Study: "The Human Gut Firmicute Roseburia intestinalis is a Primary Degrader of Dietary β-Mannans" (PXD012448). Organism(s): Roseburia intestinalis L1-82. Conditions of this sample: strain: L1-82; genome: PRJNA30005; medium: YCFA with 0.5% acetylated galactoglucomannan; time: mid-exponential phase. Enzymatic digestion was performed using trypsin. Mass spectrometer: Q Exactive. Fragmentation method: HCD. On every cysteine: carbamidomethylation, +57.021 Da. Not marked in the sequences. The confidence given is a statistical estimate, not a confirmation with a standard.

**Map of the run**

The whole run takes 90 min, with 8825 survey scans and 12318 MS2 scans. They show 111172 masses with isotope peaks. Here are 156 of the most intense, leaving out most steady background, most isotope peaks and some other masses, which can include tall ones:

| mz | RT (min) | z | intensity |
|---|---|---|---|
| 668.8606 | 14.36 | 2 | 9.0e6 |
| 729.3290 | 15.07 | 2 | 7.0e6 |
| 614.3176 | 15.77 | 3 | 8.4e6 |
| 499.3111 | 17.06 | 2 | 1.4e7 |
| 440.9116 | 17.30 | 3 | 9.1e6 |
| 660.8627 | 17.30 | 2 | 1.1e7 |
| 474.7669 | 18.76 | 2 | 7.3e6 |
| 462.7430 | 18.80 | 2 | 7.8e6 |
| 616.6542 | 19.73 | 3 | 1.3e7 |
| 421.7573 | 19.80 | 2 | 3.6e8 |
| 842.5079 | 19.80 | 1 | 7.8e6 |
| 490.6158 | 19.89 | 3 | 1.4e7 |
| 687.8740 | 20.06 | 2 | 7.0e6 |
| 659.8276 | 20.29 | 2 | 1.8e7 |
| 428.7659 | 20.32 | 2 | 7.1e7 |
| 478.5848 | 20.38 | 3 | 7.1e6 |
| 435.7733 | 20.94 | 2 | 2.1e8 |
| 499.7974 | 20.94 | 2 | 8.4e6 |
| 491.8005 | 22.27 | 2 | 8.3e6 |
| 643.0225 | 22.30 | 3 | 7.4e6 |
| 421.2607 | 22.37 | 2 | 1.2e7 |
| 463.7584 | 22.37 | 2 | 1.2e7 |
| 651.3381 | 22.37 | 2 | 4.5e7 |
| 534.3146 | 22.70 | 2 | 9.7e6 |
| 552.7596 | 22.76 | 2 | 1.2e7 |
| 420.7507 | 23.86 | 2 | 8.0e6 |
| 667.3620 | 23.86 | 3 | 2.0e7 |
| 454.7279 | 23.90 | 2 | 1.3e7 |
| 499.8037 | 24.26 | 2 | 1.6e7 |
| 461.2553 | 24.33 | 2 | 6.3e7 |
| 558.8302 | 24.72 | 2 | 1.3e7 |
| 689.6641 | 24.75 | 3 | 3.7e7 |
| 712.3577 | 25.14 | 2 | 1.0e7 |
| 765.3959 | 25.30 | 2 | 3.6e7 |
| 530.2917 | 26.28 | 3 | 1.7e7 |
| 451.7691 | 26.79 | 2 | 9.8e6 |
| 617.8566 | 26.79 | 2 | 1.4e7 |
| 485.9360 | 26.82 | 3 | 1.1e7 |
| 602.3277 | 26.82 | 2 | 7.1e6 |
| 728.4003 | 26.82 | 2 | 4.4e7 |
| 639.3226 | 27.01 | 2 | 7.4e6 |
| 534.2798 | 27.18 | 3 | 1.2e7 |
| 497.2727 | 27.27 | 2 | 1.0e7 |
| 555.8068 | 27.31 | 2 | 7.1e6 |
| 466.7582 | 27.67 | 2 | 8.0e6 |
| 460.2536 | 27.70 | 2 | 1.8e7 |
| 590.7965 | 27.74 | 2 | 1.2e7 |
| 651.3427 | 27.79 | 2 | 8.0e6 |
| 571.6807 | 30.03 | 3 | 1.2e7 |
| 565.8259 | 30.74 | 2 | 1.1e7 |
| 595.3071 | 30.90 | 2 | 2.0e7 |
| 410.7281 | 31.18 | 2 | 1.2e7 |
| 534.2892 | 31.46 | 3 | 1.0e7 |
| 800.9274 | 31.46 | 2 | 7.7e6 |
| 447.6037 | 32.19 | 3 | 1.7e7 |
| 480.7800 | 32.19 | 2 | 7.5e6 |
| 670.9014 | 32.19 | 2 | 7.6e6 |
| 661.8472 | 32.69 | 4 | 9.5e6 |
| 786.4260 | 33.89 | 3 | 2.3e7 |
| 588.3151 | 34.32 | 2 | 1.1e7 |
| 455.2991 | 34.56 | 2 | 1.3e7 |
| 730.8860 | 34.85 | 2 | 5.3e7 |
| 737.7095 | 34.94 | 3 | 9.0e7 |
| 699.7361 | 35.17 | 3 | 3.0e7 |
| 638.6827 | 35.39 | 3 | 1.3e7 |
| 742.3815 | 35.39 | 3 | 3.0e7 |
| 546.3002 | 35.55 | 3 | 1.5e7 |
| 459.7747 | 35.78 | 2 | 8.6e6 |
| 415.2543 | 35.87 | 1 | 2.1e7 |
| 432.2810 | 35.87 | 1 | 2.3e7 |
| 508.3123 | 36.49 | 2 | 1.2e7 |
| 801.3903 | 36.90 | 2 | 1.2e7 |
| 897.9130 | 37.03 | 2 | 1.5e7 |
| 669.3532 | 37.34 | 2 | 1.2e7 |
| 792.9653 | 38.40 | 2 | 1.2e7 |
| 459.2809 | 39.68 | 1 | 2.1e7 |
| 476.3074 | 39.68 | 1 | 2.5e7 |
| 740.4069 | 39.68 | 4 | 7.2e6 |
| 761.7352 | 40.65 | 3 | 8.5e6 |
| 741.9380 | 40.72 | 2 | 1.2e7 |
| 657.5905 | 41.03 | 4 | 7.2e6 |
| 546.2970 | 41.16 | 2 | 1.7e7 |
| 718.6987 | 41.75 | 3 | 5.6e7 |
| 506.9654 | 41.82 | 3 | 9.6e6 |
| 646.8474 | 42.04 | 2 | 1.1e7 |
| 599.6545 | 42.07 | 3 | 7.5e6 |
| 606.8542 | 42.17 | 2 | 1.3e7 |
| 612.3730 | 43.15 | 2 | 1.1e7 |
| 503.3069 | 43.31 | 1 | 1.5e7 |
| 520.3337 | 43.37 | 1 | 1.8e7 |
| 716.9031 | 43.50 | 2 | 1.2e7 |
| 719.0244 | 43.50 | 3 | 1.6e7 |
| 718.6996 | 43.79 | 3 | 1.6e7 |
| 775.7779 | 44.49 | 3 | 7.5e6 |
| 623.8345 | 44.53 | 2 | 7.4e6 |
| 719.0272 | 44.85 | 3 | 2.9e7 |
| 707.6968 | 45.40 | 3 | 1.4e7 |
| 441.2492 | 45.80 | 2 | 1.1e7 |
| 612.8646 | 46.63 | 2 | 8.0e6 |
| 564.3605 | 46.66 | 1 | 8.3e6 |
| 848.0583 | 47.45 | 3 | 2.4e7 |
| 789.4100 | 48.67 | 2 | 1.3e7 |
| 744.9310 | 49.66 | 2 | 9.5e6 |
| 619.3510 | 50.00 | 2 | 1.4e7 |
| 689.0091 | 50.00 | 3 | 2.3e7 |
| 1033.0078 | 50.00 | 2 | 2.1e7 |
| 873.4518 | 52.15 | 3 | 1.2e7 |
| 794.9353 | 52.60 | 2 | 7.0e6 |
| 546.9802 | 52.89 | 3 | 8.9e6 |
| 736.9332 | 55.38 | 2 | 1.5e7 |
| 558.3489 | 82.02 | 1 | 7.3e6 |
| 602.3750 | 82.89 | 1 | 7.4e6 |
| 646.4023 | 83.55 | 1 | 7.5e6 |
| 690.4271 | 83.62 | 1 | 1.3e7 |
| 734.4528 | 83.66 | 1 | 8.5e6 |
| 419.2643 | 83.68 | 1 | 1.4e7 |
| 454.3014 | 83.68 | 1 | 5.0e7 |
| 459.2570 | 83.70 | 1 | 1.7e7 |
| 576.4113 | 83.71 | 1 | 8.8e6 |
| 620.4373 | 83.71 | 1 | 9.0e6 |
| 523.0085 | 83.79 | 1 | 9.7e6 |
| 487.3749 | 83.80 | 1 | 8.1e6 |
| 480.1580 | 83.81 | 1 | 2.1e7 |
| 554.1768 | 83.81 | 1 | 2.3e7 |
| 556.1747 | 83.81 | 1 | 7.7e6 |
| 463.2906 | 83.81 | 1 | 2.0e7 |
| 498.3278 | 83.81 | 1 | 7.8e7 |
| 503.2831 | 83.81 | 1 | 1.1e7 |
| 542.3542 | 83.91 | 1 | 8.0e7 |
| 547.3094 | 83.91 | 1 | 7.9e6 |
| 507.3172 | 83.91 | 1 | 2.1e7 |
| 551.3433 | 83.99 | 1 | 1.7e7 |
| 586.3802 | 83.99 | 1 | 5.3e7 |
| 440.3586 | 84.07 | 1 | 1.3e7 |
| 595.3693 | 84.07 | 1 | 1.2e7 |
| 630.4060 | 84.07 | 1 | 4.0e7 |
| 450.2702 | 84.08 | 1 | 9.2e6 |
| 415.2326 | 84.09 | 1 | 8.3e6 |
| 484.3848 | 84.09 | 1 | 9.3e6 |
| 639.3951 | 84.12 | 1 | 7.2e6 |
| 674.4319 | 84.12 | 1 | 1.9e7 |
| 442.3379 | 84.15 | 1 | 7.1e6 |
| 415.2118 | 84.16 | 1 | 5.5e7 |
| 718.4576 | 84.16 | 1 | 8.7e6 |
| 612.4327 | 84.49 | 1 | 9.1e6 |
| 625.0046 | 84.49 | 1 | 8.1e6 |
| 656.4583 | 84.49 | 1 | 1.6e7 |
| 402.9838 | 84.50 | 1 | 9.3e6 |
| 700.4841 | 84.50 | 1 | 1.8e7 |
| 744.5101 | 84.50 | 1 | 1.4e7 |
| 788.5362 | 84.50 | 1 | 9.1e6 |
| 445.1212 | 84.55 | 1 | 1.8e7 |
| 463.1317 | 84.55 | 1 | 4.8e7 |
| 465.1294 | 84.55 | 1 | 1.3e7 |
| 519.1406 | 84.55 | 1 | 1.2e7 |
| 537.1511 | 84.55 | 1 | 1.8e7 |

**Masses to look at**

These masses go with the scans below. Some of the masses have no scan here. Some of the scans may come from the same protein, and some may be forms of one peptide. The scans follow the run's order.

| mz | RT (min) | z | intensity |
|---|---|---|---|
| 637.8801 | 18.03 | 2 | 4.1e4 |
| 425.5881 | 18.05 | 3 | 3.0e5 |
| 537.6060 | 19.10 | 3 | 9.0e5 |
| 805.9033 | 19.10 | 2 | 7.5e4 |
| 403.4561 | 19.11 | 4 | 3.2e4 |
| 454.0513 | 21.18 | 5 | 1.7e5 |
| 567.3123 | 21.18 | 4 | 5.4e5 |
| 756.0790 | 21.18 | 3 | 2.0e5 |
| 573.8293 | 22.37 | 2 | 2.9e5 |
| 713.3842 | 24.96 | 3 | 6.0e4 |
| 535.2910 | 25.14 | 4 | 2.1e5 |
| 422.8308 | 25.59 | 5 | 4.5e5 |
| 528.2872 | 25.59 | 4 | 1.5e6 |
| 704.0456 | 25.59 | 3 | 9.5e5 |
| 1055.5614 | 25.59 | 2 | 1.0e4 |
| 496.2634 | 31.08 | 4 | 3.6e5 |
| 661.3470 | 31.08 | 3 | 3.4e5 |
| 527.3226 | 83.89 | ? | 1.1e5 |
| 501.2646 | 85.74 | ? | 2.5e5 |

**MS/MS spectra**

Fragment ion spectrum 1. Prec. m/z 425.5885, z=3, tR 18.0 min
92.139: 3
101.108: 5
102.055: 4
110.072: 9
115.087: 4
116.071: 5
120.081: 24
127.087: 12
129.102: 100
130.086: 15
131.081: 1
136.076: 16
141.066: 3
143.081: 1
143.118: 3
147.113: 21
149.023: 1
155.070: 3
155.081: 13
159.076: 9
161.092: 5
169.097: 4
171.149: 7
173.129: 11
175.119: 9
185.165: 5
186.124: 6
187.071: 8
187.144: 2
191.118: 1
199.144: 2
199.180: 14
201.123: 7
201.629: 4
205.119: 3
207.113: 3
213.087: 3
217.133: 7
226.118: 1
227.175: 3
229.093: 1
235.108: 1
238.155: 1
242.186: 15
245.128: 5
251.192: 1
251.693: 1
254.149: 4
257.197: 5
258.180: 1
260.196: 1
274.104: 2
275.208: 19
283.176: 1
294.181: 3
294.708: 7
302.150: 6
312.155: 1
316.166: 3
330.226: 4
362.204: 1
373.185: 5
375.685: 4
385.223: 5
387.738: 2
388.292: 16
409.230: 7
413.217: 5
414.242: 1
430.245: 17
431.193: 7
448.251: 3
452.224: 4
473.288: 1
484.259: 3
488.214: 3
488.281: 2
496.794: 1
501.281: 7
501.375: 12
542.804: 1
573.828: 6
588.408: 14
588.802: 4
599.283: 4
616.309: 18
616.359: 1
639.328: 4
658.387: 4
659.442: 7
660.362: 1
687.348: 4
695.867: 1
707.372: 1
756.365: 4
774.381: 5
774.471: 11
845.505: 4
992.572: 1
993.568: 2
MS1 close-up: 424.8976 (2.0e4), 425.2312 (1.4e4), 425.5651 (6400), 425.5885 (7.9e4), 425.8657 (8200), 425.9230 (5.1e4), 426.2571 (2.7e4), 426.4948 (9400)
Fragment matches: 129.102 is y1-H2O, 120.081 is imm(F), 147.113 is y1, 275.208 is y2, 616.309 is b6, 430.245 is b4, 388.292 is y3, 130.086 is y1-NH3, 588.408 is y5, 501.375 is y4, 774.471 is y7, 431.193 is PFAD internal, 294.708 is y5²⁺, 501.281 is b5, 659.442 is y6, 302.150 is GPF internal, 573.828 is y11²⁺, 186.124 is b2, 257.197 is y2-H2O, 413.217 is b4-NH3, 774.381 is b8, 373.185 is GPFA internal, 101.108 is a1, 599.283 is b6-NH3, 330.226 is y6²⁺, 687.348 is b7, 169.097 is b2-NH3, 756.365 is b8-H2O, 845.505 is y8, 316.166 is PFA internal, 484.259 is b5-NH3, 207.113 is b4-NH3²⁺, 488.281 is y9-NH3²⁺, 387.738 is y7²⁺, 274.104 is DAS internal, 993.568 is y9 iso1, 992.572 is y9, 473.288 is a5, 496.794 is y9²⁺, 258.180 is y2-NH3, 283.176 is b3, 251.192 is y4²⁺
Call: KGPFADASLLKK (high)
From: Small ribosomal subunit protein uS19 (rpsS, C7GD01)

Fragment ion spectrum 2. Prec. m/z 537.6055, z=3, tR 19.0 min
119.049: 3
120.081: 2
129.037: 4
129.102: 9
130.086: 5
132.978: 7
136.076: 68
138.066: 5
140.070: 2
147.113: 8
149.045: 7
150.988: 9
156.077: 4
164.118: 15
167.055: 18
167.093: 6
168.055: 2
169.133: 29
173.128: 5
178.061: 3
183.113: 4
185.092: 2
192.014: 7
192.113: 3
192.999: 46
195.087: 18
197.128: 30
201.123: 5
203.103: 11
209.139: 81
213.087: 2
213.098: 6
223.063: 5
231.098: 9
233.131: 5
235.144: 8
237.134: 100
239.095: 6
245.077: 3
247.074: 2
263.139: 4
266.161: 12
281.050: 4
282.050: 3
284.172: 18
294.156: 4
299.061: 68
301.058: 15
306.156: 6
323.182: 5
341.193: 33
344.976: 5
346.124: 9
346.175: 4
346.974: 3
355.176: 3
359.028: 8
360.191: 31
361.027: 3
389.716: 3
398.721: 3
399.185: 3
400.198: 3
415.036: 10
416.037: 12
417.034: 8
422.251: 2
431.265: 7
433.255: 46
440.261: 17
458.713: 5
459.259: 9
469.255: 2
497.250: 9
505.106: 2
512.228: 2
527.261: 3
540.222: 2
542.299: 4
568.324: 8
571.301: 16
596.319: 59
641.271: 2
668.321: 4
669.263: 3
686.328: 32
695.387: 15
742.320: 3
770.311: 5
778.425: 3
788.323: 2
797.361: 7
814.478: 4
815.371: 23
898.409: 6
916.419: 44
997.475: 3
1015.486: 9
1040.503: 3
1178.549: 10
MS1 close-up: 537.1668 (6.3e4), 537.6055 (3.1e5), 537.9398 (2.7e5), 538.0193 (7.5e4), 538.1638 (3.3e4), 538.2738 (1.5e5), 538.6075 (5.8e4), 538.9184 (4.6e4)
Fragment matches: 237.134 is b2, 209.139 is a2, 136.076 is imm(Y), 596.319 is b5, 433.255 is b4, 916.419 is y8, 341.193 is y3, 686.328 is y6, 360.191 is PVY internal, 197.128 is VP internal, 169.133 is VP-CO internal, 815.371 is y7, 195.087 is GH internal, 284.172 is y2, 440.261 is y4, 571.301 is y5, 695.387 is b6, 266.161 is y2-H2O, 203.103 is TE-CO internal, 1178.549 is y10, 129.102 is y1-H2O, 459.259 is VPVY internal, 1015.486 is y9, 231.098 is TE internal, 346.124 is TED internal, 147.113 is y1, 235.144 is VY-CO internal, 568.324 is a5, 797.361 is y7-H2O, 167.093 is GH-CO internal, 898.409 is y8-H2O, 323.182 is y3-H2O, 173.128 is VT-CO internal, 458.713 is y8²⁺, 201.123 is VT internal, 130.086 is y1-NH3, 263.139 is VY internal, 294.156 is VGH internal, 183.113 is VT-H2O internal, 668.321 is y6-H2O, 398.721 is b7²⁺, 399.185 is y7-H2O²⁺, 389.716 is b7-H2O²⁺, 778.425 is b7-H2O, 245.077 is ED internal, 997.475 is y9-H2O, 1040.503 is b9, 213.087 is TE-H2O internal, 422.251 is y4-H2O, 247.074 is DM internal
Call: HVPVYVTEDMVGHK (high)
From: Small ribosomal subunit protein uS19 (rpsS, C7GD01)

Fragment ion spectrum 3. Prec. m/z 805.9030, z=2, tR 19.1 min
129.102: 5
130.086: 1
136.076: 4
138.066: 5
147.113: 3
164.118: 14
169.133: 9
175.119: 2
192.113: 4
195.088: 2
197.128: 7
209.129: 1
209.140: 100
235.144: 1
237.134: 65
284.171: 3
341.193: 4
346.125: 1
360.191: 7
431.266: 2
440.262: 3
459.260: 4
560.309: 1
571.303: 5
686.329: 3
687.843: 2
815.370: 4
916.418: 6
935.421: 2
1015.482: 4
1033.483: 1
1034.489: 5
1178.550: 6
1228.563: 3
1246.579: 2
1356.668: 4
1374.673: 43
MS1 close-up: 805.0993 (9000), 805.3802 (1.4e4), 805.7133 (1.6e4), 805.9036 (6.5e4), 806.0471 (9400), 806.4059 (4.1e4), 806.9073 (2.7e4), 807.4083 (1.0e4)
The same neutral mass as scan 2, in a different charge state and at about the same time. Recurring here: that scan's y3, y4, y5, y6, y7, y8, y9 and y10.
Fragment matches: 209.140 is a2, 237.134 is b2, 1374.673 is y12, 169.133 is VP-CO internal, 197.128 is VP internal, 360.191 is PVY internal, 916.418 is y8, 1178.550 is y10, 129.102 is y1-H2O, 571.303 is y5, 341.193 is y3, 1356.668 is y12-H2O, 136.076 is imm(Y), 459.260 is VPVY internal, 1015.482 is y9, 815.370 is y7, 284.171 is y2, 686.329 is y6, 147.113 is y1, 440.262 is y4, 195.088 is GH internal, 687.843 is y12²⁺, 130.086 is y1-NH3, 560.309 is PVYVT internal, 346.125 is TED internal
Call: HVPVYVTEDMVGHK (high)
From: Small ribosomal subunit protein uS19 (rpsS, C7GD01)

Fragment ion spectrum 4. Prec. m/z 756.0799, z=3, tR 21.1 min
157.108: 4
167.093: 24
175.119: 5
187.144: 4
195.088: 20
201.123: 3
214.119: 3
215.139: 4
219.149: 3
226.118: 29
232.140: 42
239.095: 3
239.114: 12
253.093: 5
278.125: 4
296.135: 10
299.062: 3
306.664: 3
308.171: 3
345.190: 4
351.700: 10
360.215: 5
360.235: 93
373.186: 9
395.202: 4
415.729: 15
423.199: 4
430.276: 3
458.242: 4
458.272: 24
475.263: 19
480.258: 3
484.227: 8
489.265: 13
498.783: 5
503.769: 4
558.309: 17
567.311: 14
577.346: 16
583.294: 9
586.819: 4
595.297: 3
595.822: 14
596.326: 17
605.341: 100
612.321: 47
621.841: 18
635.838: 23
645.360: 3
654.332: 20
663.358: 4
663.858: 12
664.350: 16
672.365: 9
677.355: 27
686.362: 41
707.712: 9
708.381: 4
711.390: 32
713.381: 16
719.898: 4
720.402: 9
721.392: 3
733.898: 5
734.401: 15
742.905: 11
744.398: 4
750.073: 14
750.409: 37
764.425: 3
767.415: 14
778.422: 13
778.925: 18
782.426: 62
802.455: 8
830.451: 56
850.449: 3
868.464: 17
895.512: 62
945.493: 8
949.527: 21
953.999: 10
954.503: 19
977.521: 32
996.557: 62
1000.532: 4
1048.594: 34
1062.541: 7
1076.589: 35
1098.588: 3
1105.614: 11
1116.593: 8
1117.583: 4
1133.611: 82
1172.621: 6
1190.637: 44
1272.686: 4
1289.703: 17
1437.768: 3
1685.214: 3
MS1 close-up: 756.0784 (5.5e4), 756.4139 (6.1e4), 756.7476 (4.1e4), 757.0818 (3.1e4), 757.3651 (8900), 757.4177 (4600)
Fragment matches: 605.341 is b5, 360.235 is y3, 1133.611 is b10, 895.512 is y8, 782.426 is y7, 996.557 is y9, 830.451 is b7, 612.321 is y5, 1190.637 is y11, 686.362 is b12²⁺, 750.409 is precursor-NH3³⁺, 1076.589 is b9, 1048.594 is a9, 977.521 is b8, 711.390 is y6, 226.118 is PQ internal, 677.355 is b12-H2O²⁺, 167.093 is GH-CO internal, 458.272 is b4, 635.838 is b11²⁺, 949.527 is a8, 195.088 is GH internal, 954.503 is b17²⁺ iso1, 475.263 is y4, 778.925 is b14²⁺ iso1, 558.309 is b10-H2O²⁺, 596.326 is y11²⁺ iso1, 1289.703 is y12, 577.346 is a5, 415.729 is b7²⁺, 595.822 is y11²⁺, 750.073 is precursor-H2O³⁺, 567.311 is b10²⁺, 778.422 is b14²⁺, 489.265 is b8²⁺, 239.114 is HT internal, 742.905 is b13²⁺, 1105.614 is a10, 296.135 is GHT internal, 351.700 is b6²⁺, 953.999 is b17²⁺, 373.186 is FPQ internal, 802.455 is a7, 1116.593 is b10-NH3, 945.493 is b17-NH3²⁺, 1172.621 is y11-H2O, 253.093 is HD internal, 498.783 is y9²⁺, 733.898 is b13-H2O²⁺, 586.819 is y11-H2O²⁺, 278.125 is GHT-H2O internal, 187.144 is TI-CO internal, 423.199 is AVHD internal, 345.190 is b3, 395.202 is VGHT internal, 215.139 is TI internal, 1272.686 is y12-NH3, 306.664 is y5²⁺, 645.360 is y12²⁺, 480.258 is b8-H2O²⁺, 430.276 is a4, 595.297 is y5-NH3, 308.171 is AVH internal
Call: RSTIFPQFVGHTIAVHDGRK (high)
From: Small ribosomal subunit protein uS19 (rpsS, C7GD01)

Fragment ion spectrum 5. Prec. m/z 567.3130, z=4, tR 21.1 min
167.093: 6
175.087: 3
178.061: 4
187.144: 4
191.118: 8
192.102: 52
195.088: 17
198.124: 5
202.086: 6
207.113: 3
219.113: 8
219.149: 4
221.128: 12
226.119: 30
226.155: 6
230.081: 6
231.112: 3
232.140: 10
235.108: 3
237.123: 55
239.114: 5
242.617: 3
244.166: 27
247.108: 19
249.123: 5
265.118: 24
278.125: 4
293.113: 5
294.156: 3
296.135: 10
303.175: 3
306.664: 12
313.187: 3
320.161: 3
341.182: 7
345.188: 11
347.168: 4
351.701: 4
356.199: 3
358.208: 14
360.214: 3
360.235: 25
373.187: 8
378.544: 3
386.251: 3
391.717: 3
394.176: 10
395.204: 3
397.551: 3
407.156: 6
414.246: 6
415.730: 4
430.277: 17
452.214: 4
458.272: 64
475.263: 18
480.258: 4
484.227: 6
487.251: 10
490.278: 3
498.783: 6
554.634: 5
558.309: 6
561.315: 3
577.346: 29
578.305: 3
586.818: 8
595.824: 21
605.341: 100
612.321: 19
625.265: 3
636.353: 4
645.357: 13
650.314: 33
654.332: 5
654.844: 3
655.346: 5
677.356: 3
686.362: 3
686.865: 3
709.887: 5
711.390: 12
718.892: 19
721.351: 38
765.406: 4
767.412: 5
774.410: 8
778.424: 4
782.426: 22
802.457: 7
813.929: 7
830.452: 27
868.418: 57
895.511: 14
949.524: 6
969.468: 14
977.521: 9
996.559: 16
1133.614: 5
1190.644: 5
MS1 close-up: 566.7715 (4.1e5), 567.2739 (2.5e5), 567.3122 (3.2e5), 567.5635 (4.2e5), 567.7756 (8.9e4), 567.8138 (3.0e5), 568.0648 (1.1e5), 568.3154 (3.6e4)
Same neutral mass as scan 4, at another charge and at about the same time. The peaks in common include scan 4's y6, y7, y8, y9, y9²⁺, y11, y11²⁺ and y12²⁺.
Fragment matches: 605.341 is b5, 458.272 is b4, 226.119 is PQ internal, 577.346 is a5, 830.452 is b7, 360.235 is y3, 782.426 is y7, 595.824 is y11²⁺, 718.892 is y13²⁺, 612.321 is y5, 475.263 is y4, 430.277 is a4, 195.088 is GH internal, 996.559 is y9, 895.511 is y8, 645.357 is y12²⁺, 306.664 is y5²⁺, 711.390 is y6, 221.128 is b4-NH3²⁺, 345.188 is b3, 296.135 is GHT internal, 977.521 is b8, 774.410 is y14-NH3²⁺, 586.818 is y11-H2O²⁺, 373.187 is FPQ internal, 802.457 is a7, 949.524 is a8, 558.309 is b10-H2O²⁺, 167.093 is GH-CO internal, 498.783 is y9²⁺, 198.124 is PQ-CO internal, 1190.644 is y11, 554.634 is y15³⁺, 655.346 is b18³⁺, 709.887 is y13-H2O²⁺, 239.114 is HT internal, 1133.614 is b10, 778.424 is b14²⁺, 636.353 is y12-H2O²⁺, 278.125 is GHT-H2O internal, 351.701 is b6²⁺, 480.258 is b8-H2O²⁺, 765.406 is y7-NH3, 415.730 is b7²⁺, 294.156 is VGH internal, 686.865 is b12²⁺ iso1, 395.204 is VGHT internal, 303.175 is b5²⁺, 397.551 is y11³⁺, 686.362 is b12²⁺, 356.199 is y6²⁺, 378.544 is y10³⁺, 391.717 is y7²⁺, 677.356 is b12-H2O²⁺
Call: RSTIFPQFVGHTIAVHDGRK (high)
From: Small ribosomal subunit protein uS19 (rpsS, C7GD01)
Likely interfering peptide: YTFAYENPK/2 at m/z 566.77, with 244.166 is y2, 265.118 is b2, 358.208 is y3, 487.251 is y4, 650.314 is y5, 721.351 is y6, 868.418 is y7, 969.468 is y8

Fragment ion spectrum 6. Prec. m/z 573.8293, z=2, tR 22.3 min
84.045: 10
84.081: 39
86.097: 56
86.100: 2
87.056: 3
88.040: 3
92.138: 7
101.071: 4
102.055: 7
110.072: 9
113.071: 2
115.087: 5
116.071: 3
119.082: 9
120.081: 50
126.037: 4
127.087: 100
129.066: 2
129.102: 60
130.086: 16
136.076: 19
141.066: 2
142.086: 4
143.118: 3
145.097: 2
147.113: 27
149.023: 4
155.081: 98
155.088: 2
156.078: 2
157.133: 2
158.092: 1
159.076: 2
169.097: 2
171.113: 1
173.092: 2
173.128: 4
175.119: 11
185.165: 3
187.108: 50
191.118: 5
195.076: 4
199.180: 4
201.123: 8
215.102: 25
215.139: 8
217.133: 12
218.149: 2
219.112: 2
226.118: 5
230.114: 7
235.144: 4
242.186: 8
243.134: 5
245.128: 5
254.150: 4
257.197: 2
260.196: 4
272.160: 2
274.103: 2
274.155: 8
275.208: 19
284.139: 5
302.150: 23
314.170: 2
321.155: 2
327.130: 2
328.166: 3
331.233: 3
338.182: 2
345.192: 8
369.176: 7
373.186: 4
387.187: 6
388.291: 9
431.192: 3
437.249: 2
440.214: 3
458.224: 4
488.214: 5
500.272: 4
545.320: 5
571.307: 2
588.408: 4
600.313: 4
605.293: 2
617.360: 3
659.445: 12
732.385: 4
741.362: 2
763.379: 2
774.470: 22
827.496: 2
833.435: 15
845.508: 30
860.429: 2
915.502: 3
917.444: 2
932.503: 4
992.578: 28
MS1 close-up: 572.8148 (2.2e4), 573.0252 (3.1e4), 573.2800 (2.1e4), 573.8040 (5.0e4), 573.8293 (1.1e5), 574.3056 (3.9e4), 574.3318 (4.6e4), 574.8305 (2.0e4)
Relative to scan 1, the neutral mass is about 128.10 Da lighter. The peaks in common include scan 1's y1, y2, y3, y5, y6, y7, y8 and y9. Moved by the same mass: scan 1's b3 to 155.081 (b2 here), b4 to 302.150 (b3 here), b5 to 373.186 (b4 here), b6 to 488.214 (b5 here).
Fragment matches: 127.087 is a2, 155.081 is b2, 129.102 is y1-H2O, 86.097 is imm(L/I), 120.081 is imm(F), 84.081 is imm(K-NH3), 845.508 is y8, 992.578 is y9, 147.113 is y1, 302.150 is b3, 774.470 is y7, 275.208 is y2, 130.086 is y1-NH3, 217.133 is PF-CO internal, 659.445 is y6, 388.291 is y3, 242.186 is LK internal, 274.155 is a3, 201.123 is SL internal, 345.192 is a4, 387.187 is DASL internal, 191.118 is FA-CO internal, 284.139 is b3-H2O, 245.128 is PF internal, 488.214 is b5, 545.320 is y10²⁺, 373.186 is b4, 588.408 is y5, 173.128 is SL-CO internal, 254.150 is ASL-H2O internal, 431.192 is PFAD internal, 88.040 is imm(D), 219.112 is FA internal, 257.197 is y2-H2O, 272.160 is ASL internal, 159.076 is AS internal, 141.066 is AS-H2O internal, 827.496 is y8-H2O, 741.362 is b8-H2O, 274.103 is DAS internal
Call: GPFADASLLKK (high)
From: Small ribosomal subunit protein uS19 (rpsS, C7GD01)

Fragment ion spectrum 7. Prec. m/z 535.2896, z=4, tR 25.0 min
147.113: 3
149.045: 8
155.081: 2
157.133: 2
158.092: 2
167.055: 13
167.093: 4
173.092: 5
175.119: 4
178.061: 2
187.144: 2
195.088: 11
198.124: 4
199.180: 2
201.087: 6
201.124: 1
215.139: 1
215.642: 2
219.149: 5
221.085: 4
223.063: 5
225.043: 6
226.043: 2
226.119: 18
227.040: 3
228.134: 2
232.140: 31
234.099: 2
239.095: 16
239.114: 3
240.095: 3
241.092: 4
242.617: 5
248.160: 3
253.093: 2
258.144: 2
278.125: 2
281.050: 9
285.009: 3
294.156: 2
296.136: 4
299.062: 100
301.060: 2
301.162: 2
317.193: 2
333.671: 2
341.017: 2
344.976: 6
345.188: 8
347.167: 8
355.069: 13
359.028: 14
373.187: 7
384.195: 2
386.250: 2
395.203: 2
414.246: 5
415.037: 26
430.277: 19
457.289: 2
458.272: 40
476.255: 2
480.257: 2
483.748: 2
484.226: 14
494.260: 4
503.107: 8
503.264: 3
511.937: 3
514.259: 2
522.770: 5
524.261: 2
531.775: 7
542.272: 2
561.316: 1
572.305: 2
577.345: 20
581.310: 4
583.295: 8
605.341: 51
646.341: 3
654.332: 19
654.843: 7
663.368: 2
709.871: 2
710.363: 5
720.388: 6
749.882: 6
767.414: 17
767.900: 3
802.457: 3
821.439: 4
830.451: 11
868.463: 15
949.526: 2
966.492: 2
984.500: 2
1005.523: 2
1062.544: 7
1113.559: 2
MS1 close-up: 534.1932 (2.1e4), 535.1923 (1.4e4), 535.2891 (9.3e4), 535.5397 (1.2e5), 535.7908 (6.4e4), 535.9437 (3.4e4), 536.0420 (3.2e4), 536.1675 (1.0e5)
Compared with scan 4, the neutral mass is about 128.09 Da lighter. Recurring here: scan 4's b3, b4, b5 and b7. Moved by the same mass, divided by the ion's charge: that scan's y3 to 232.140 (y2 here), y4 to 347.167 (y3 here), y5 to 484.226 (y4 here), y5²⁺ to 242.617 (y4²⁺ here), y6 to 583.295 (y5 here).
Fragment matches: 605.341 is b5, 458.272 is b4, 232.140 is y2, 577.345 is a5, 654.332 is y6, 430.277 is a4, 767.414 is y7, 868.463 is y8, 484.226 is y4, 830.451 is b7, 347.167 is y3, 345.188 is b3, 583.295 is y5, 531.775 is y10²⁺, 1062.544 is y10, 654.843 is y12²⁺, 373.187 is FPQ internal, 522.770 is y10-H2O²⁺, 710.363 is y13-NH3²⁺, 242.617 is y4²⁺, 175.119 is y1, 494.260 is y9-H2O²⁺, 296.136 is GHT internal, 581.310 is y11²⁺, 503.264 is y9²⁺, 802.457 is a7, 511.937 is y14³⁺, 1005.523 is y9, 294.156 is VGH internal, 317.193 is a3, 395.203 is VGHT internal, 572.305 is y11-H2O²⁺, 158.092 is y1-NH3, 278.125 is GHT-H2O internal, 480.257 is b8-H2O²⁺, 709.871 is y13-H2O²⁺
Call: RSTIFPQFVGHTIAVHDGR (high)
From: Small ribosomal subunit protein uS19 (rpsS, C7GD01)

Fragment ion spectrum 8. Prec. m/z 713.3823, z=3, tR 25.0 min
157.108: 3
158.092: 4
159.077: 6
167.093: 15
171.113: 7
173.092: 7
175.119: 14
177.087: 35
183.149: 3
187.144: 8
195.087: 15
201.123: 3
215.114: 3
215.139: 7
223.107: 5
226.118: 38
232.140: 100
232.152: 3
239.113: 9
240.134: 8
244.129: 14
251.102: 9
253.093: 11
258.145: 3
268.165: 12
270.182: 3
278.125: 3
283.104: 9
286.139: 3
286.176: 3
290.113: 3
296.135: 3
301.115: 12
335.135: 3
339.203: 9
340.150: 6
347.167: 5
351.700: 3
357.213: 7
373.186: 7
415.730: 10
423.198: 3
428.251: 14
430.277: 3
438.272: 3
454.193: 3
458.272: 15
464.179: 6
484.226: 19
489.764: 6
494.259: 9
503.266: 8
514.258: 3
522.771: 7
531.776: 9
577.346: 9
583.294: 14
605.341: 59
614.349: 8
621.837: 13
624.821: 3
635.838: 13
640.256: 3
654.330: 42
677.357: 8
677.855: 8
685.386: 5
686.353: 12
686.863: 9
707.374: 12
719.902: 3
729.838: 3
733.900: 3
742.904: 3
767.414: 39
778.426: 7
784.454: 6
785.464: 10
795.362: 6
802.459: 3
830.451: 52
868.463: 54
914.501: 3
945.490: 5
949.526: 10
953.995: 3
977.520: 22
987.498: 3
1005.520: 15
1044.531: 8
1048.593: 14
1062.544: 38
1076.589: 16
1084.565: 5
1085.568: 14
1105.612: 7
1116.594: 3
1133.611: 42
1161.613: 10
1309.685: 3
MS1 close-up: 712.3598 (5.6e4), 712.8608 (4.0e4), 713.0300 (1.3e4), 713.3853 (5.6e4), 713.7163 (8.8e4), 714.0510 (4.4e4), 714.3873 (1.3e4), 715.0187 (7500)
Same neutral mass as scan 7, at another charge and at about the same time. Shared peaks include that scan's y5, y6, y7, y8, y9, y9²⁺, y10 and y10²⁺.
Fragment matches: 232.140 is y2, 605.341 is b5, 868.463 is y8, 830.451 is b7, 1133.611 is b10, 654.330 is y6, 767.414 is y7, 226.118 is PQ internal, 1062.544 is y10, 977.520 is b8, 484.226 is y4, 1076.589 is b9, 167.093 is GH-CO internal, 1005.520 is y9, 458.272 is b4, 195.087 is GH internal, 175.119 is y1, 1048.593 is a9, 583.294 is y5, 635.838 is b11²⁺, 707.374 is precursor-H2O³⁺, 268.165 is TIA-H2O internal, 253.093 is HD internal, 1161.613 is y11, 949.526 is a8, 415.730 is b7²⁺, 577.346 is a5, 531.776 is y10²⁺, 239.113 is HT internal, 494.259 is y9-H2O²⁺, 677.855 is b12-NH3²⁺, 677.357 is b12-H2O²⁺, 503.266 is y9²⁺, 187.144 is TI-CO internal, 1044.531 is y10-H2O, 1105.612 is a10, 215.139 is TI internal, 522.771 is y10-H2O²⁺, 373.186 is FPQ internal, 171.113 is AV internal, 778.426 is b14²⁺, 945.490 is b17-NH3²⁺, 347.167 is y3, 158.092 is y1-NH3, 296.135 is GHT internal, 430.277 is a4, 278.125 is GHT-H2O internal, 157.108 is y1-H2O, 286.176 is TIA internal, 733.900 is b13-H2O²⁺, 742.904 is b13²⁺, 215.114 is y2-NH3, 802.459 is a7, 953.995 is b17²⁺, 423.198 is AVHD internal, 1116.594 is b10-NH3, 351.700 is b6²⁺
Call: RSTIFPQFVGHTIAVHDGR (high)
From: Small ribosomal subunit protein uS19 (rpsS, C7GD01)
Likely interfering peptide: DKIASVAVEGNYSA/2 at m/z 712.36, with 177.087 is y2, 244.129 is b2, 340.150 is y3, 357.213 is b3, 428.251 is b4, 454.193 is y4, 614.349 is b6, 640.256 is y6, 685.386 is b7, 784.454 is b8, 1084.565 is b11

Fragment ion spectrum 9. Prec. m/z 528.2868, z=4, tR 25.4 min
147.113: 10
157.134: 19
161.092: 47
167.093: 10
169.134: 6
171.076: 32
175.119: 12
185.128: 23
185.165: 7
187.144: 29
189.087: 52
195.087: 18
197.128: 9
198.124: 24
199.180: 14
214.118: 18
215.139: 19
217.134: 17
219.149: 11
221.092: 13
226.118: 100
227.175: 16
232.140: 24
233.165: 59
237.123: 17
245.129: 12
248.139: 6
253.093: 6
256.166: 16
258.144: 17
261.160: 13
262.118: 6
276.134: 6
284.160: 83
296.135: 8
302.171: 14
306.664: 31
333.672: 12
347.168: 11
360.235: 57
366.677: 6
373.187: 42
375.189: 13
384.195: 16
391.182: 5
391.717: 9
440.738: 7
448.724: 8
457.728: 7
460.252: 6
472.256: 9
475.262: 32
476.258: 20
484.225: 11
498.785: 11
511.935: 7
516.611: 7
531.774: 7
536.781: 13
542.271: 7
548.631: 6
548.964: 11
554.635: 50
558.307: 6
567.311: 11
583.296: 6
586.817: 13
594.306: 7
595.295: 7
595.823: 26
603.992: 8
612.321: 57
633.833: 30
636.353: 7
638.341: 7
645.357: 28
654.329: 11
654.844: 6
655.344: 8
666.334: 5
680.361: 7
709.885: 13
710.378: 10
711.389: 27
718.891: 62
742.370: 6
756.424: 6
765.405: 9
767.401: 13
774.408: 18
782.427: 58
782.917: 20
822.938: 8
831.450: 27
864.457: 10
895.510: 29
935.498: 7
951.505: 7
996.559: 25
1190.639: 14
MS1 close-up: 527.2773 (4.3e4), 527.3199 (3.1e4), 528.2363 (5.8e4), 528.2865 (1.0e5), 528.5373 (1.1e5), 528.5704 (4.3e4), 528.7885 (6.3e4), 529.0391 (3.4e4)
Against scan 4, this peptide measures about 156.10 Da lighter. The peaks in common include scan 4's y6, y7, y8, y9, y9²⁺, y11, y11²⁺ and y12²⁺. Moved by the same mass: that scan's b3 to 189.087 (b2 here), b4 to 302.171 (b3 here).
Fragment matches: 226.118 is PQ internal, 284.160 is b3-H2O, 718.891 is y13²⁺, 233.165 is IF-CO internal, 782.427 is y7, 612.321 is y5, 360.235 is y3, 189.087 is b2, 554.635 is y15³⁺, 161.092 is a2, 373.187 is FPQ internal, 475.262 is y4, 171.076 is b2-H2O, 306.664 is y5²⁺, 187.144 is TI-CO internal, 895.510 is y8, 645.357 is y12²⁺, 711.389 is y6, 831.450 is y15²⁺, 595.823 is y11²⁺, 996.559 is y9, 198.124 is PQ-CO internal, 185.128 is IA internal, 782.917 is y14²⁺, 215.139 is TI internal, 157.134 is IA-CO internal, 195.087 is GH internal, 774.408 is y14-NH3²⁺, 217.134 is FP-CO internal, 302.171 is b3, 1190.639 is y11, 261.160 is IF internal, 586.817 is y11-H2O²⁺, 709.885 is y13-H2O²⁺, 245.129 is FP internal, 498.785 is y9²⁺, 567.311 is y10²⁺, 167.093 is GH-CO internal, 710.378 is y13-NH3²⁺, 147.113 is y1, 391.717 is y7²⁺, 197.128 is TI-H2O internal, 472.256 is PQFV internal, 765.405 is y7-NH3, 296.135 is GHT internal, 822.938 is y15-NH3²⁺, 655.344 is b18³⁺, 594.306 is y5-H2O, 636.353 is y12-H2O²⁺, 595.295 is y5-NH3, 253.093 is HD internal, 248.139 is QF-CO internal, 558.307 is y10-H2O²⁺, 276.134 is QF internal, 666.334 is PQFVGH internal
Call: STIFPQFVGHTIAVHDGRK (high)
From: Small ribosomal subunit protein uS19 (rpsS, C7GD01)

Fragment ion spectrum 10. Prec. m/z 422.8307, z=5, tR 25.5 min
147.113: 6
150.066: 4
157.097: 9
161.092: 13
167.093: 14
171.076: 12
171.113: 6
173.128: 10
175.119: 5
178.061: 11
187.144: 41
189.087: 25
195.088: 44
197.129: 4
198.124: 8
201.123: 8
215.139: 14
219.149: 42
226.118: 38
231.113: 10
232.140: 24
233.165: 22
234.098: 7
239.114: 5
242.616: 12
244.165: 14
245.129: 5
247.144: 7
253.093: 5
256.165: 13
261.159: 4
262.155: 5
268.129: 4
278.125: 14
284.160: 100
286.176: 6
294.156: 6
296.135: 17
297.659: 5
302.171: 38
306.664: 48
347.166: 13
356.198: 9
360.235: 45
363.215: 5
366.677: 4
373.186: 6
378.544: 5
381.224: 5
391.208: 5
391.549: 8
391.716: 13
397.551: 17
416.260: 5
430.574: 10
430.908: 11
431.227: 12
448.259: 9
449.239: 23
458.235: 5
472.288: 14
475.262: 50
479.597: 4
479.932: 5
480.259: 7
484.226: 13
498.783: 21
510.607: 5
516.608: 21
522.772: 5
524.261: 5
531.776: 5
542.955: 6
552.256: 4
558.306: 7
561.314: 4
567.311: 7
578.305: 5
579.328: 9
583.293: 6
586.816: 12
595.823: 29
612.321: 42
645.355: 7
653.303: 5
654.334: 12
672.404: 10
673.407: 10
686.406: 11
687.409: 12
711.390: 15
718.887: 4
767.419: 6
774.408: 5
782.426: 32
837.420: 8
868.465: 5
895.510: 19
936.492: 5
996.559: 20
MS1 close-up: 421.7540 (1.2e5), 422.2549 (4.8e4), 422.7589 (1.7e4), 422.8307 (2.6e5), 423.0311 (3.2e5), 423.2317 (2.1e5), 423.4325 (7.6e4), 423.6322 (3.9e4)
The same neutral mass as scan 9, in a different charge state and at about the same time. The peaks in common include that scan's y7²⁺, y8, y9, y9²⁺, y10²⁺, y11²⁺, y12²⁺ and y13²⁺.
Fragment matches: 284.160 is b3-H2O, 475.262 is y4, 306.664 is y5²⁺, 360.235 is y3, 195.088 is GH internal, 219.149 is FV-CO internal, 612.321 is y5, 187.144 is TI-CO internal, 302.171 is b3, 226.118 is PQ internal, 782.426 is y7, 595.823 is y11²⁺, 189.087 is b2, 449.239 is b4, 233.165 is IF-CO internal, 498.783 is y9²⁺, 996.559 is y9, 895.510 is y8, 397.551 is y11³⁺, 296.135 is GHT internal, 711.390 is y6, 167.093 is GH-CO internal, 215.139 is TI internal, 278.125 is GHT-H2O internal, 161.092 is a2, 391.716 is y7²⁺, 586.816 is y11-H2O²⁺, 171.076 is b2-H2O, 431.227 is b4-H2O, 430.908 is y12³⁺ iso1, 430.574 is y12³⁺, 356.198 is y6²⁺, 448.259 is y8²⁺, 157.097 is VG internal, 198.124 is PQ-CO internal, 567.311 is y10²⁺, 247.144 is FV internal, 645.355 is y12²⁺, 558.306 is y10-H2O²⁺, 171.113 is AV internal, 286.176 is TIA internal, 147.113 is y1, 373.186 is FPQ internal, 294.156 is VGH internal, 245.129 is FP internal, 239.114 is HT internal, 253.093 is HD internal, 378.544 is y10³⁺, 297.659 is y5-H2O²⁺, 479.932 is y13³⁺ iso1, 774.408 is y14-NH3²⁺, 458.235 is y4-NH3, 718.887 is y13²⁺, 197.129 is TI-H2O internal, 261.159 is IF internal, 479.597 is y13³⁺
Call: STIFPQFVGHTIAVHDGRK (high)
From: Small ribosomal subunit protein uS19 (rpsS, C7GD01)

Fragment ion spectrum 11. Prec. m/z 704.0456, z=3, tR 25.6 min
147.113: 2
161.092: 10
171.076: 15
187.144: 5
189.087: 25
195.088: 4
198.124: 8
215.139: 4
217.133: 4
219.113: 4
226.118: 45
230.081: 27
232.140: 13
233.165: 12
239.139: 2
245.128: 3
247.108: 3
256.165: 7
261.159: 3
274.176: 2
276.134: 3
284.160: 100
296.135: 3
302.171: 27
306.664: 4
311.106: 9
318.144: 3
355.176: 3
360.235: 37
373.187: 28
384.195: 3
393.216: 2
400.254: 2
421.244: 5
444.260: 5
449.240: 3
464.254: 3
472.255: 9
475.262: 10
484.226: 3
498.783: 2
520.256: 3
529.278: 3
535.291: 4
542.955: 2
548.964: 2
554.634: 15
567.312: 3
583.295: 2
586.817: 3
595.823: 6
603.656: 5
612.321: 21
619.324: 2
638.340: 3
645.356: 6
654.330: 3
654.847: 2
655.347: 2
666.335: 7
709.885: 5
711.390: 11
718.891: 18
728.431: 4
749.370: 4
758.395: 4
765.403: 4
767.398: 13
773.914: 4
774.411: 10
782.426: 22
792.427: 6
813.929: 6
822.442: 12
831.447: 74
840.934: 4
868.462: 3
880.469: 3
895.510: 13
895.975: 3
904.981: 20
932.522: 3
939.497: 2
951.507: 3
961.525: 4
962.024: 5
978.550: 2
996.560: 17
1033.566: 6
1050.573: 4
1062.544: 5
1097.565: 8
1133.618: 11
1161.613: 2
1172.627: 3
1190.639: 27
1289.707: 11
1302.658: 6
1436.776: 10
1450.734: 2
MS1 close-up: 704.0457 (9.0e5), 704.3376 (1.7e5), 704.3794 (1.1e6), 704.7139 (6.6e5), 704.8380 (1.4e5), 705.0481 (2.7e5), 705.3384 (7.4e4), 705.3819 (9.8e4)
The same neutral mass as scan 10, at another charge and at about the same time. Shared peaks include that scan's y7, y8, y9, y9²⁺, y10²⁺, y11²⁺, y12²⁺ and y13²⁺.
Fragment matches: 284.160 is b3-H2O, 831.447 is y15²⁺, 226.118 is PQ internal, 360.235 is y3, 373.187 is FPQ internal, 302.171 is b3, 1190.639 is y11, 189.087 is b2, 782.426 is y7, 612.321 is y5, 904.981 is y16²⁺, 718.891 is y13²⁺, 996.560 is y9, 171.076 is b2-H2O, 895.510 is y8, 822.442 is y15-H2O²⁺, 233.165 is IF-CO internal, 1289.707 is y12, 711.390 is y6, 1133.618 is y10, 161.092 is a2, 1436.776 is y13, 774.411 is y14-NH3²⁺, 475.262 is y4, 472.255 is PQFV internal, 198.124 is PQ-CO internal, 666.335 is PQFVGH internal, 595.823 is y11²⁺, 645.356 is y12²⁺, 187.144 is TI-CO internal, 709.885 is y13-H2O²⁺, 421.244 is a4, 962.024 is y17²⁺ iso1, 603.656 is y16³⁺, 306.664 is y5²⁺, 773.914 is y14-H2O²⁺, 765.403 is y7-NH3, 217.133 is FP-CO internal, 215.139 is TI internal, 195.088 is GH internal, 961.525 is y17²⁺, 895.975 is y16-H2O²⁺, 1172.627 is y11-H2O, 261.159 is IF internal, 529.278 is PQFVG internal, 245.128 is FP internal, 296.135 is GHT internal, 449.240 is b4, 520.256 is FPQF internal, 567.312 is y10²⁺, 276.134 is QF internal, 586.817 is y11-H2O²⁺, 274.176 is a3, 978.550 is y9-H2O, 498.783 is y9²⁺, 147.113 is y1
Call: STIFPQFVGHTIAVHDGRK (high)
From: Small ribosomal subunit protein uS19 (rpsS, C7GD01)
Likely interfering peptide: YM(ox)TGFGTVAAM(ox)VK/2 at m/z 704.34, with 311.106 is b2, 393.216 is y3, 464.254 is y4, 535.291 is y5, 792.427 is y8, 939.497 is y9, 1097.565 is y11

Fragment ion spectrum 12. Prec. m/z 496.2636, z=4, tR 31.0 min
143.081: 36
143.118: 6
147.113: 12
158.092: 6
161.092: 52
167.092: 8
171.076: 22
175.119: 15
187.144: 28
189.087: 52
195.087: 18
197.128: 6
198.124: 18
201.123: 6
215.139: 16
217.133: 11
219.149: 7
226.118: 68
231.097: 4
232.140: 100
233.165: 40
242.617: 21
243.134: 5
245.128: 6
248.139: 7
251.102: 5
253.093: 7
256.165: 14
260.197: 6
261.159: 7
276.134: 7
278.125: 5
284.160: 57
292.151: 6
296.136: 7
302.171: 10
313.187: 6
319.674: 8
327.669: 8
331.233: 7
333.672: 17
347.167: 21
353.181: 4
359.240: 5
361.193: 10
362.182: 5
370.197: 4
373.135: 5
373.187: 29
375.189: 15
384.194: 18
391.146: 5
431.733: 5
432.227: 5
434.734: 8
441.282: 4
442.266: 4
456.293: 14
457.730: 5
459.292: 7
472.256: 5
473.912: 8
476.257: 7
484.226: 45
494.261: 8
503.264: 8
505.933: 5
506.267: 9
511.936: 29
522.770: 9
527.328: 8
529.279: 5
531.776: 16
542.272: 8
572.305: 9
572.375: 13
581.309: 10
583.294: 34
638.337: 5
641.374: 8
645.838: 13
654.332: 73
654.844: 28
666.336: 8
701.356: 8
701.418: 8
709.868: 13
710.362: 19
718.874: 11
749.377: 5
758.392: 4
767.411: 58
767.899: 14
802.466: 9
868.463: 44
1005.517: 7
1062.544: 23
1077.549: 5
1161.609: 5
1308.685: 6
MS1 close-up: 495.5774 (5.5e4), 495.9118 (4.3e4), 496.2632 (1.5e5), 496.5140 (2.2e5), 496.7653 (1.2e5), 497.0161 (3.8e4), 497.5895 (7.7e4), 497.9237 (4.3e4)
Compared with scan 11, the neutral mass is about 128.09 Da lighter. The peaks in common include scan 11's b2 and b3. Shifted by that mass, divided by the ion's charge: scan 11's y3 to 232.140 (y2 here), y4 to 347.167 (y3 here), y5 to 484.226 (y4 here), y5²⁺ to 242.617 (y4²⁺ here), y6 to 583.294 (y5 here).
Fragment matches: 232.140 is y2, 654.332 is y6, 226.118 is PQ internal, 767.411 is y7, 284.160 is b3-H2O, 161.092 is a2, 189.087 is b2, 484.226 is y4, 868.463 is y8, 233.165 is IF-CO internal, 583.294 is y5, 373.187 is FPQ internal, 511.936 is y14³⁺, 654.844 is y12²⁺, 187.144 is TI-CO internal, 1062.544 is y10, 171.076 is b2-H2O, 347.167 is y3, 242.617 is y4²⁺, 710.362 is y13-NH3²⁺, 195.087 is GH internal, 198.124 is PQ-CO internal, 531.776 is y10²⁺, 215.139 is TI internal, 175.119 is y1, 709.868 is y13-H2O²⁺, 645.838 is y12-H2O²⁺, 217.133 is FP-CO internal, 718.874 is y13²⁺, 302.171 is b3, 581.309 is y11²⁺, 522.770 is y10-H2O²⁺, 572.305 is y11-H2O²⁺, 327.669 is y6²⁺, 434.734 is y8²⁺, 494.261 is y9-H2O²⁺, 503.264 is y9²⁺, 167.092 is GH-CO internal, 666.336 is PQFVGH internal, 296.136 is GHT internal, 276.134 is QF internal, 253.093 is HD internal, 261.159 is IF internal, 248.139 is QF-CO internal, 1005.517 is y9, 245.128 is FP internal, 158.092 is y1-NH3, 1308.685 is y12, 292.151 is y5²⁺, 197.128 is TI-H2O internal, 529.279 is PQFVG internal, 432.227 is QFVG internal, 278.125 is GHT-H2O internal, 1161.609 is y11, 472.256 is PQFV internal, 758.392 is y14-H2O²⁺
Call: STIFPQFVGHTIAVHDGR (high)
From: Small ribosomal subunit protein uS19 (rpsS, C7GD01)

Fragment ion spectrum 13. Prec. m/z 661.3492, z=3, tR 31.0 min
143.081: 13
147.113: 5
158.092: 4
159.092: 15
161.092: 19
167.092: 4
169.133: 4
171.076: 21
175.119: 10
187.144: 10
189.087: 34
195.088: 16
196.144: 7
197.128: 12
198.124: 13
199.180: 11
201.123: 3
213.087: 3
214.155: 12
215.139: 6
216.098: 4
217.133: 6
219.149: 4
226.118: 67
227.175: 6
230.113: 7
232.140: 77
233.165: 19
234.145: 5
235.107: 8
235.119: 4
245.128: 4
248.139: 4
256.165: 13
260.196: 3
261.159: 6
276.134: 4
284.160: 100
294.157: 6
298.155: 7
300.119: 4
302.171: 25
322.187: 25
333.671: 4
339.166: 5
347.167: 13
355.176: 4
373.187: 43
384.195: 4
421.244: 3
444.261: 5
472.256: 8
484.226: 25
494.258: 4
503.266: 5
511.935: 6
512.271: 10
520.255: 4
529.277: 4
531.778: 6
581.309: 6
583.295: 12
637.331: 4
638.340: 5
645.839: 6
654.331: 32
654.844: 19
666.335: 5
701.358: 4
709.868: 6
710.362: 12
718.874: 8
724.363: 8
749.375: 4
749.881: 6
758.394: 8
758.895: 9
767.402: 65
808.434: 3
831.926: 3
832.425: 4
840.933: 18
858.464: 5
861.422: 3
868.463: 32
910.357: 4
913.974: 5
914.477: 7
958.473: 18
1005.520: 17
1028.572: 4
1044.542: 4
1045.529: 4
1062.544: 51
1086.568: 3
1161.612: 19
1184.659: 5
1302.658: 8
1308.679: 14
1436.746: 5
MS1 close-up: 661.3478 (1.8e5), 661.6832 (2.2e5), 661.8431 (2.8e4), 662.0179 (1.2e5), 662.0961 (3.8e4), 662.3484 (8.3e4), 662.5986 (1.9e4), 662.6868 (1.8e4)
Same neutral mass as scan 12, at another charge and at about the same time. The peaks in common include that scan's y9²⁺, y10, y10²⁺, y11, y11²⁺, y12, y12²⁺ and y13²⁺.
Fragment matches: 284.160 is b3-H2O, 232.140 is y2, 226.118 is PQ internal, 1062.544 is y10, 373.187 is FPQ internal, 189.087 is b2, 654.331 is y6, 868.463 is y8, 484.226 is y4, 302.171 is b3, 171.076 is b2-H2O, 1161.612 is y11, 654.844 is y12²⁺, 233.165 is IF-CO internal, 161.092 is a2, 840.933 is y15²⁺, 1005.520 is y9, 195.088 is GH internal, 1308.679 is y12, 347.167 is y3, 198.124 is PQ-CO internal, 197.128 is TI-H2O internal, 583.295 is y5, 710.362 is y13-NH3²⁺, 187.144 is TI-CO internal, 175.119 is y1, 758.895 is y14-H2O²⁺ iso1, 472.256 is PQFV internal, 758.394 is y14-H2O²⁺, 718.874 is y13²⁺, 645.839 is y12-H2O²⁺, 531.778 is y10²⁺, 261.159 is IF internal, 215.139 is TI internal, 581.309 is y11²⁺, 709.868 is y13-H2O²⁺, 294.157 is VGH internal, 217.133 is FP-CO internal, 666.335 is PQFVGH internal, 503.266 is y9²⁺, 1436.746 is y13, 529.277 is PQFVG internal, 832.425 is y15-NH3²⁺, 158.092 is y1-NH3, 276.134 is QF internal, 1044.542 is y10-H2O, 248.139 is QF-CO internal, 494.258 is y9-H2O²⁺, 167.092 is GH-CO internal, 245.128 is FP internal, 520.255 is FPQF internal, 831.926 is y15-H2O²⁺
Call: STIFPQFVGHTIAVHDGR (high)
From: Small ribosomal subunit protein uS19 (rpsS, C7GD01)

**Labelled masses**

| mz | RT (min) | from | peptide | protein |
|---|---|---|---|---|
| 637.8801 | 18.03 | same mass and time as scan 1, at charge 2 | KGPFADASLLKK | rpsS |
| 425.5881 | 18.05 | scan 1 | KGPFADASLLKK | rpsS |
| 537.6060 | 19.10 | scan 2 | HVPVYVTEDMVGHK | rpsS |
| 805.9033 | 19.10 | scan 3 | HVPVYVTEDMVGHK | rpsS |
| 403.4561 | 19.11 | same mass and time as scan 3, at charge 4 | HVPVYVTEDMVGHK | rpsS |
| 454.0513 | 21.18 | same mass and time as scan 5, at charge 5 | RSTIFPQFVGHTIAVHDGRK | rpsS |
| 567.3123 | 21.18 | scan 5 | RSTIFPQFVGHTIAVHDGRK | rpsS |
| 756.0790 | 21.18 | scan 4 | RSTIFPQFVGHTIAVHDGRK | rpsS |
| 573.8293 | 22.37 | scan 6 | GPFADASLLKK | rpsS |
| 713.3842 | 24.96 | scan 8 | RSTIFPQFVGHTIAVHDGR | rpsS |
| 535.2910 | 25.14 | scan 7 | RSTIFPQFVGHTIAVHDGR | rpsS |
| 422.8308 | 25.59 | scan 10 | STIFPQFVGHTIAVHDGRK | rpsS |
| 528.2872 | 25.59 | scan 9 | STIFPQFVGHTIAVHDGRK | rpsS |
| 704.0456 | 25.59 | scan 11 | STIFPQFVGHTIAVHDGRK | rpsS |
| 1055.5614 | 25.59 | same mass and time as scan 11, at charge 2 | STIFPQFVGHTIAVHDGRK | rpsS |
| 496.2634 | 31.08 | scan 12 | STIFPQFVGHTIAVHDGR | rpsS |
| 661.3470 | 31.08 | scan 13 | STIFPQFVGHTIAVHDGR | rpsS |
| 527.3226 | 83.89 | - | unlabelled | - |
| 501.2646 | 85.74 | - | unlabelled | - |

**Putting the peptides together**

- Scans 1, 2, 3, 4, 5, 6, 7, 8, 9, 10, 11, 12 and 13: 7 peptides of Small ribosomal subunit protein uS19 (rpsS, C7GD01). These scans cover residues 7-18 and 37-70 of its 93 residues.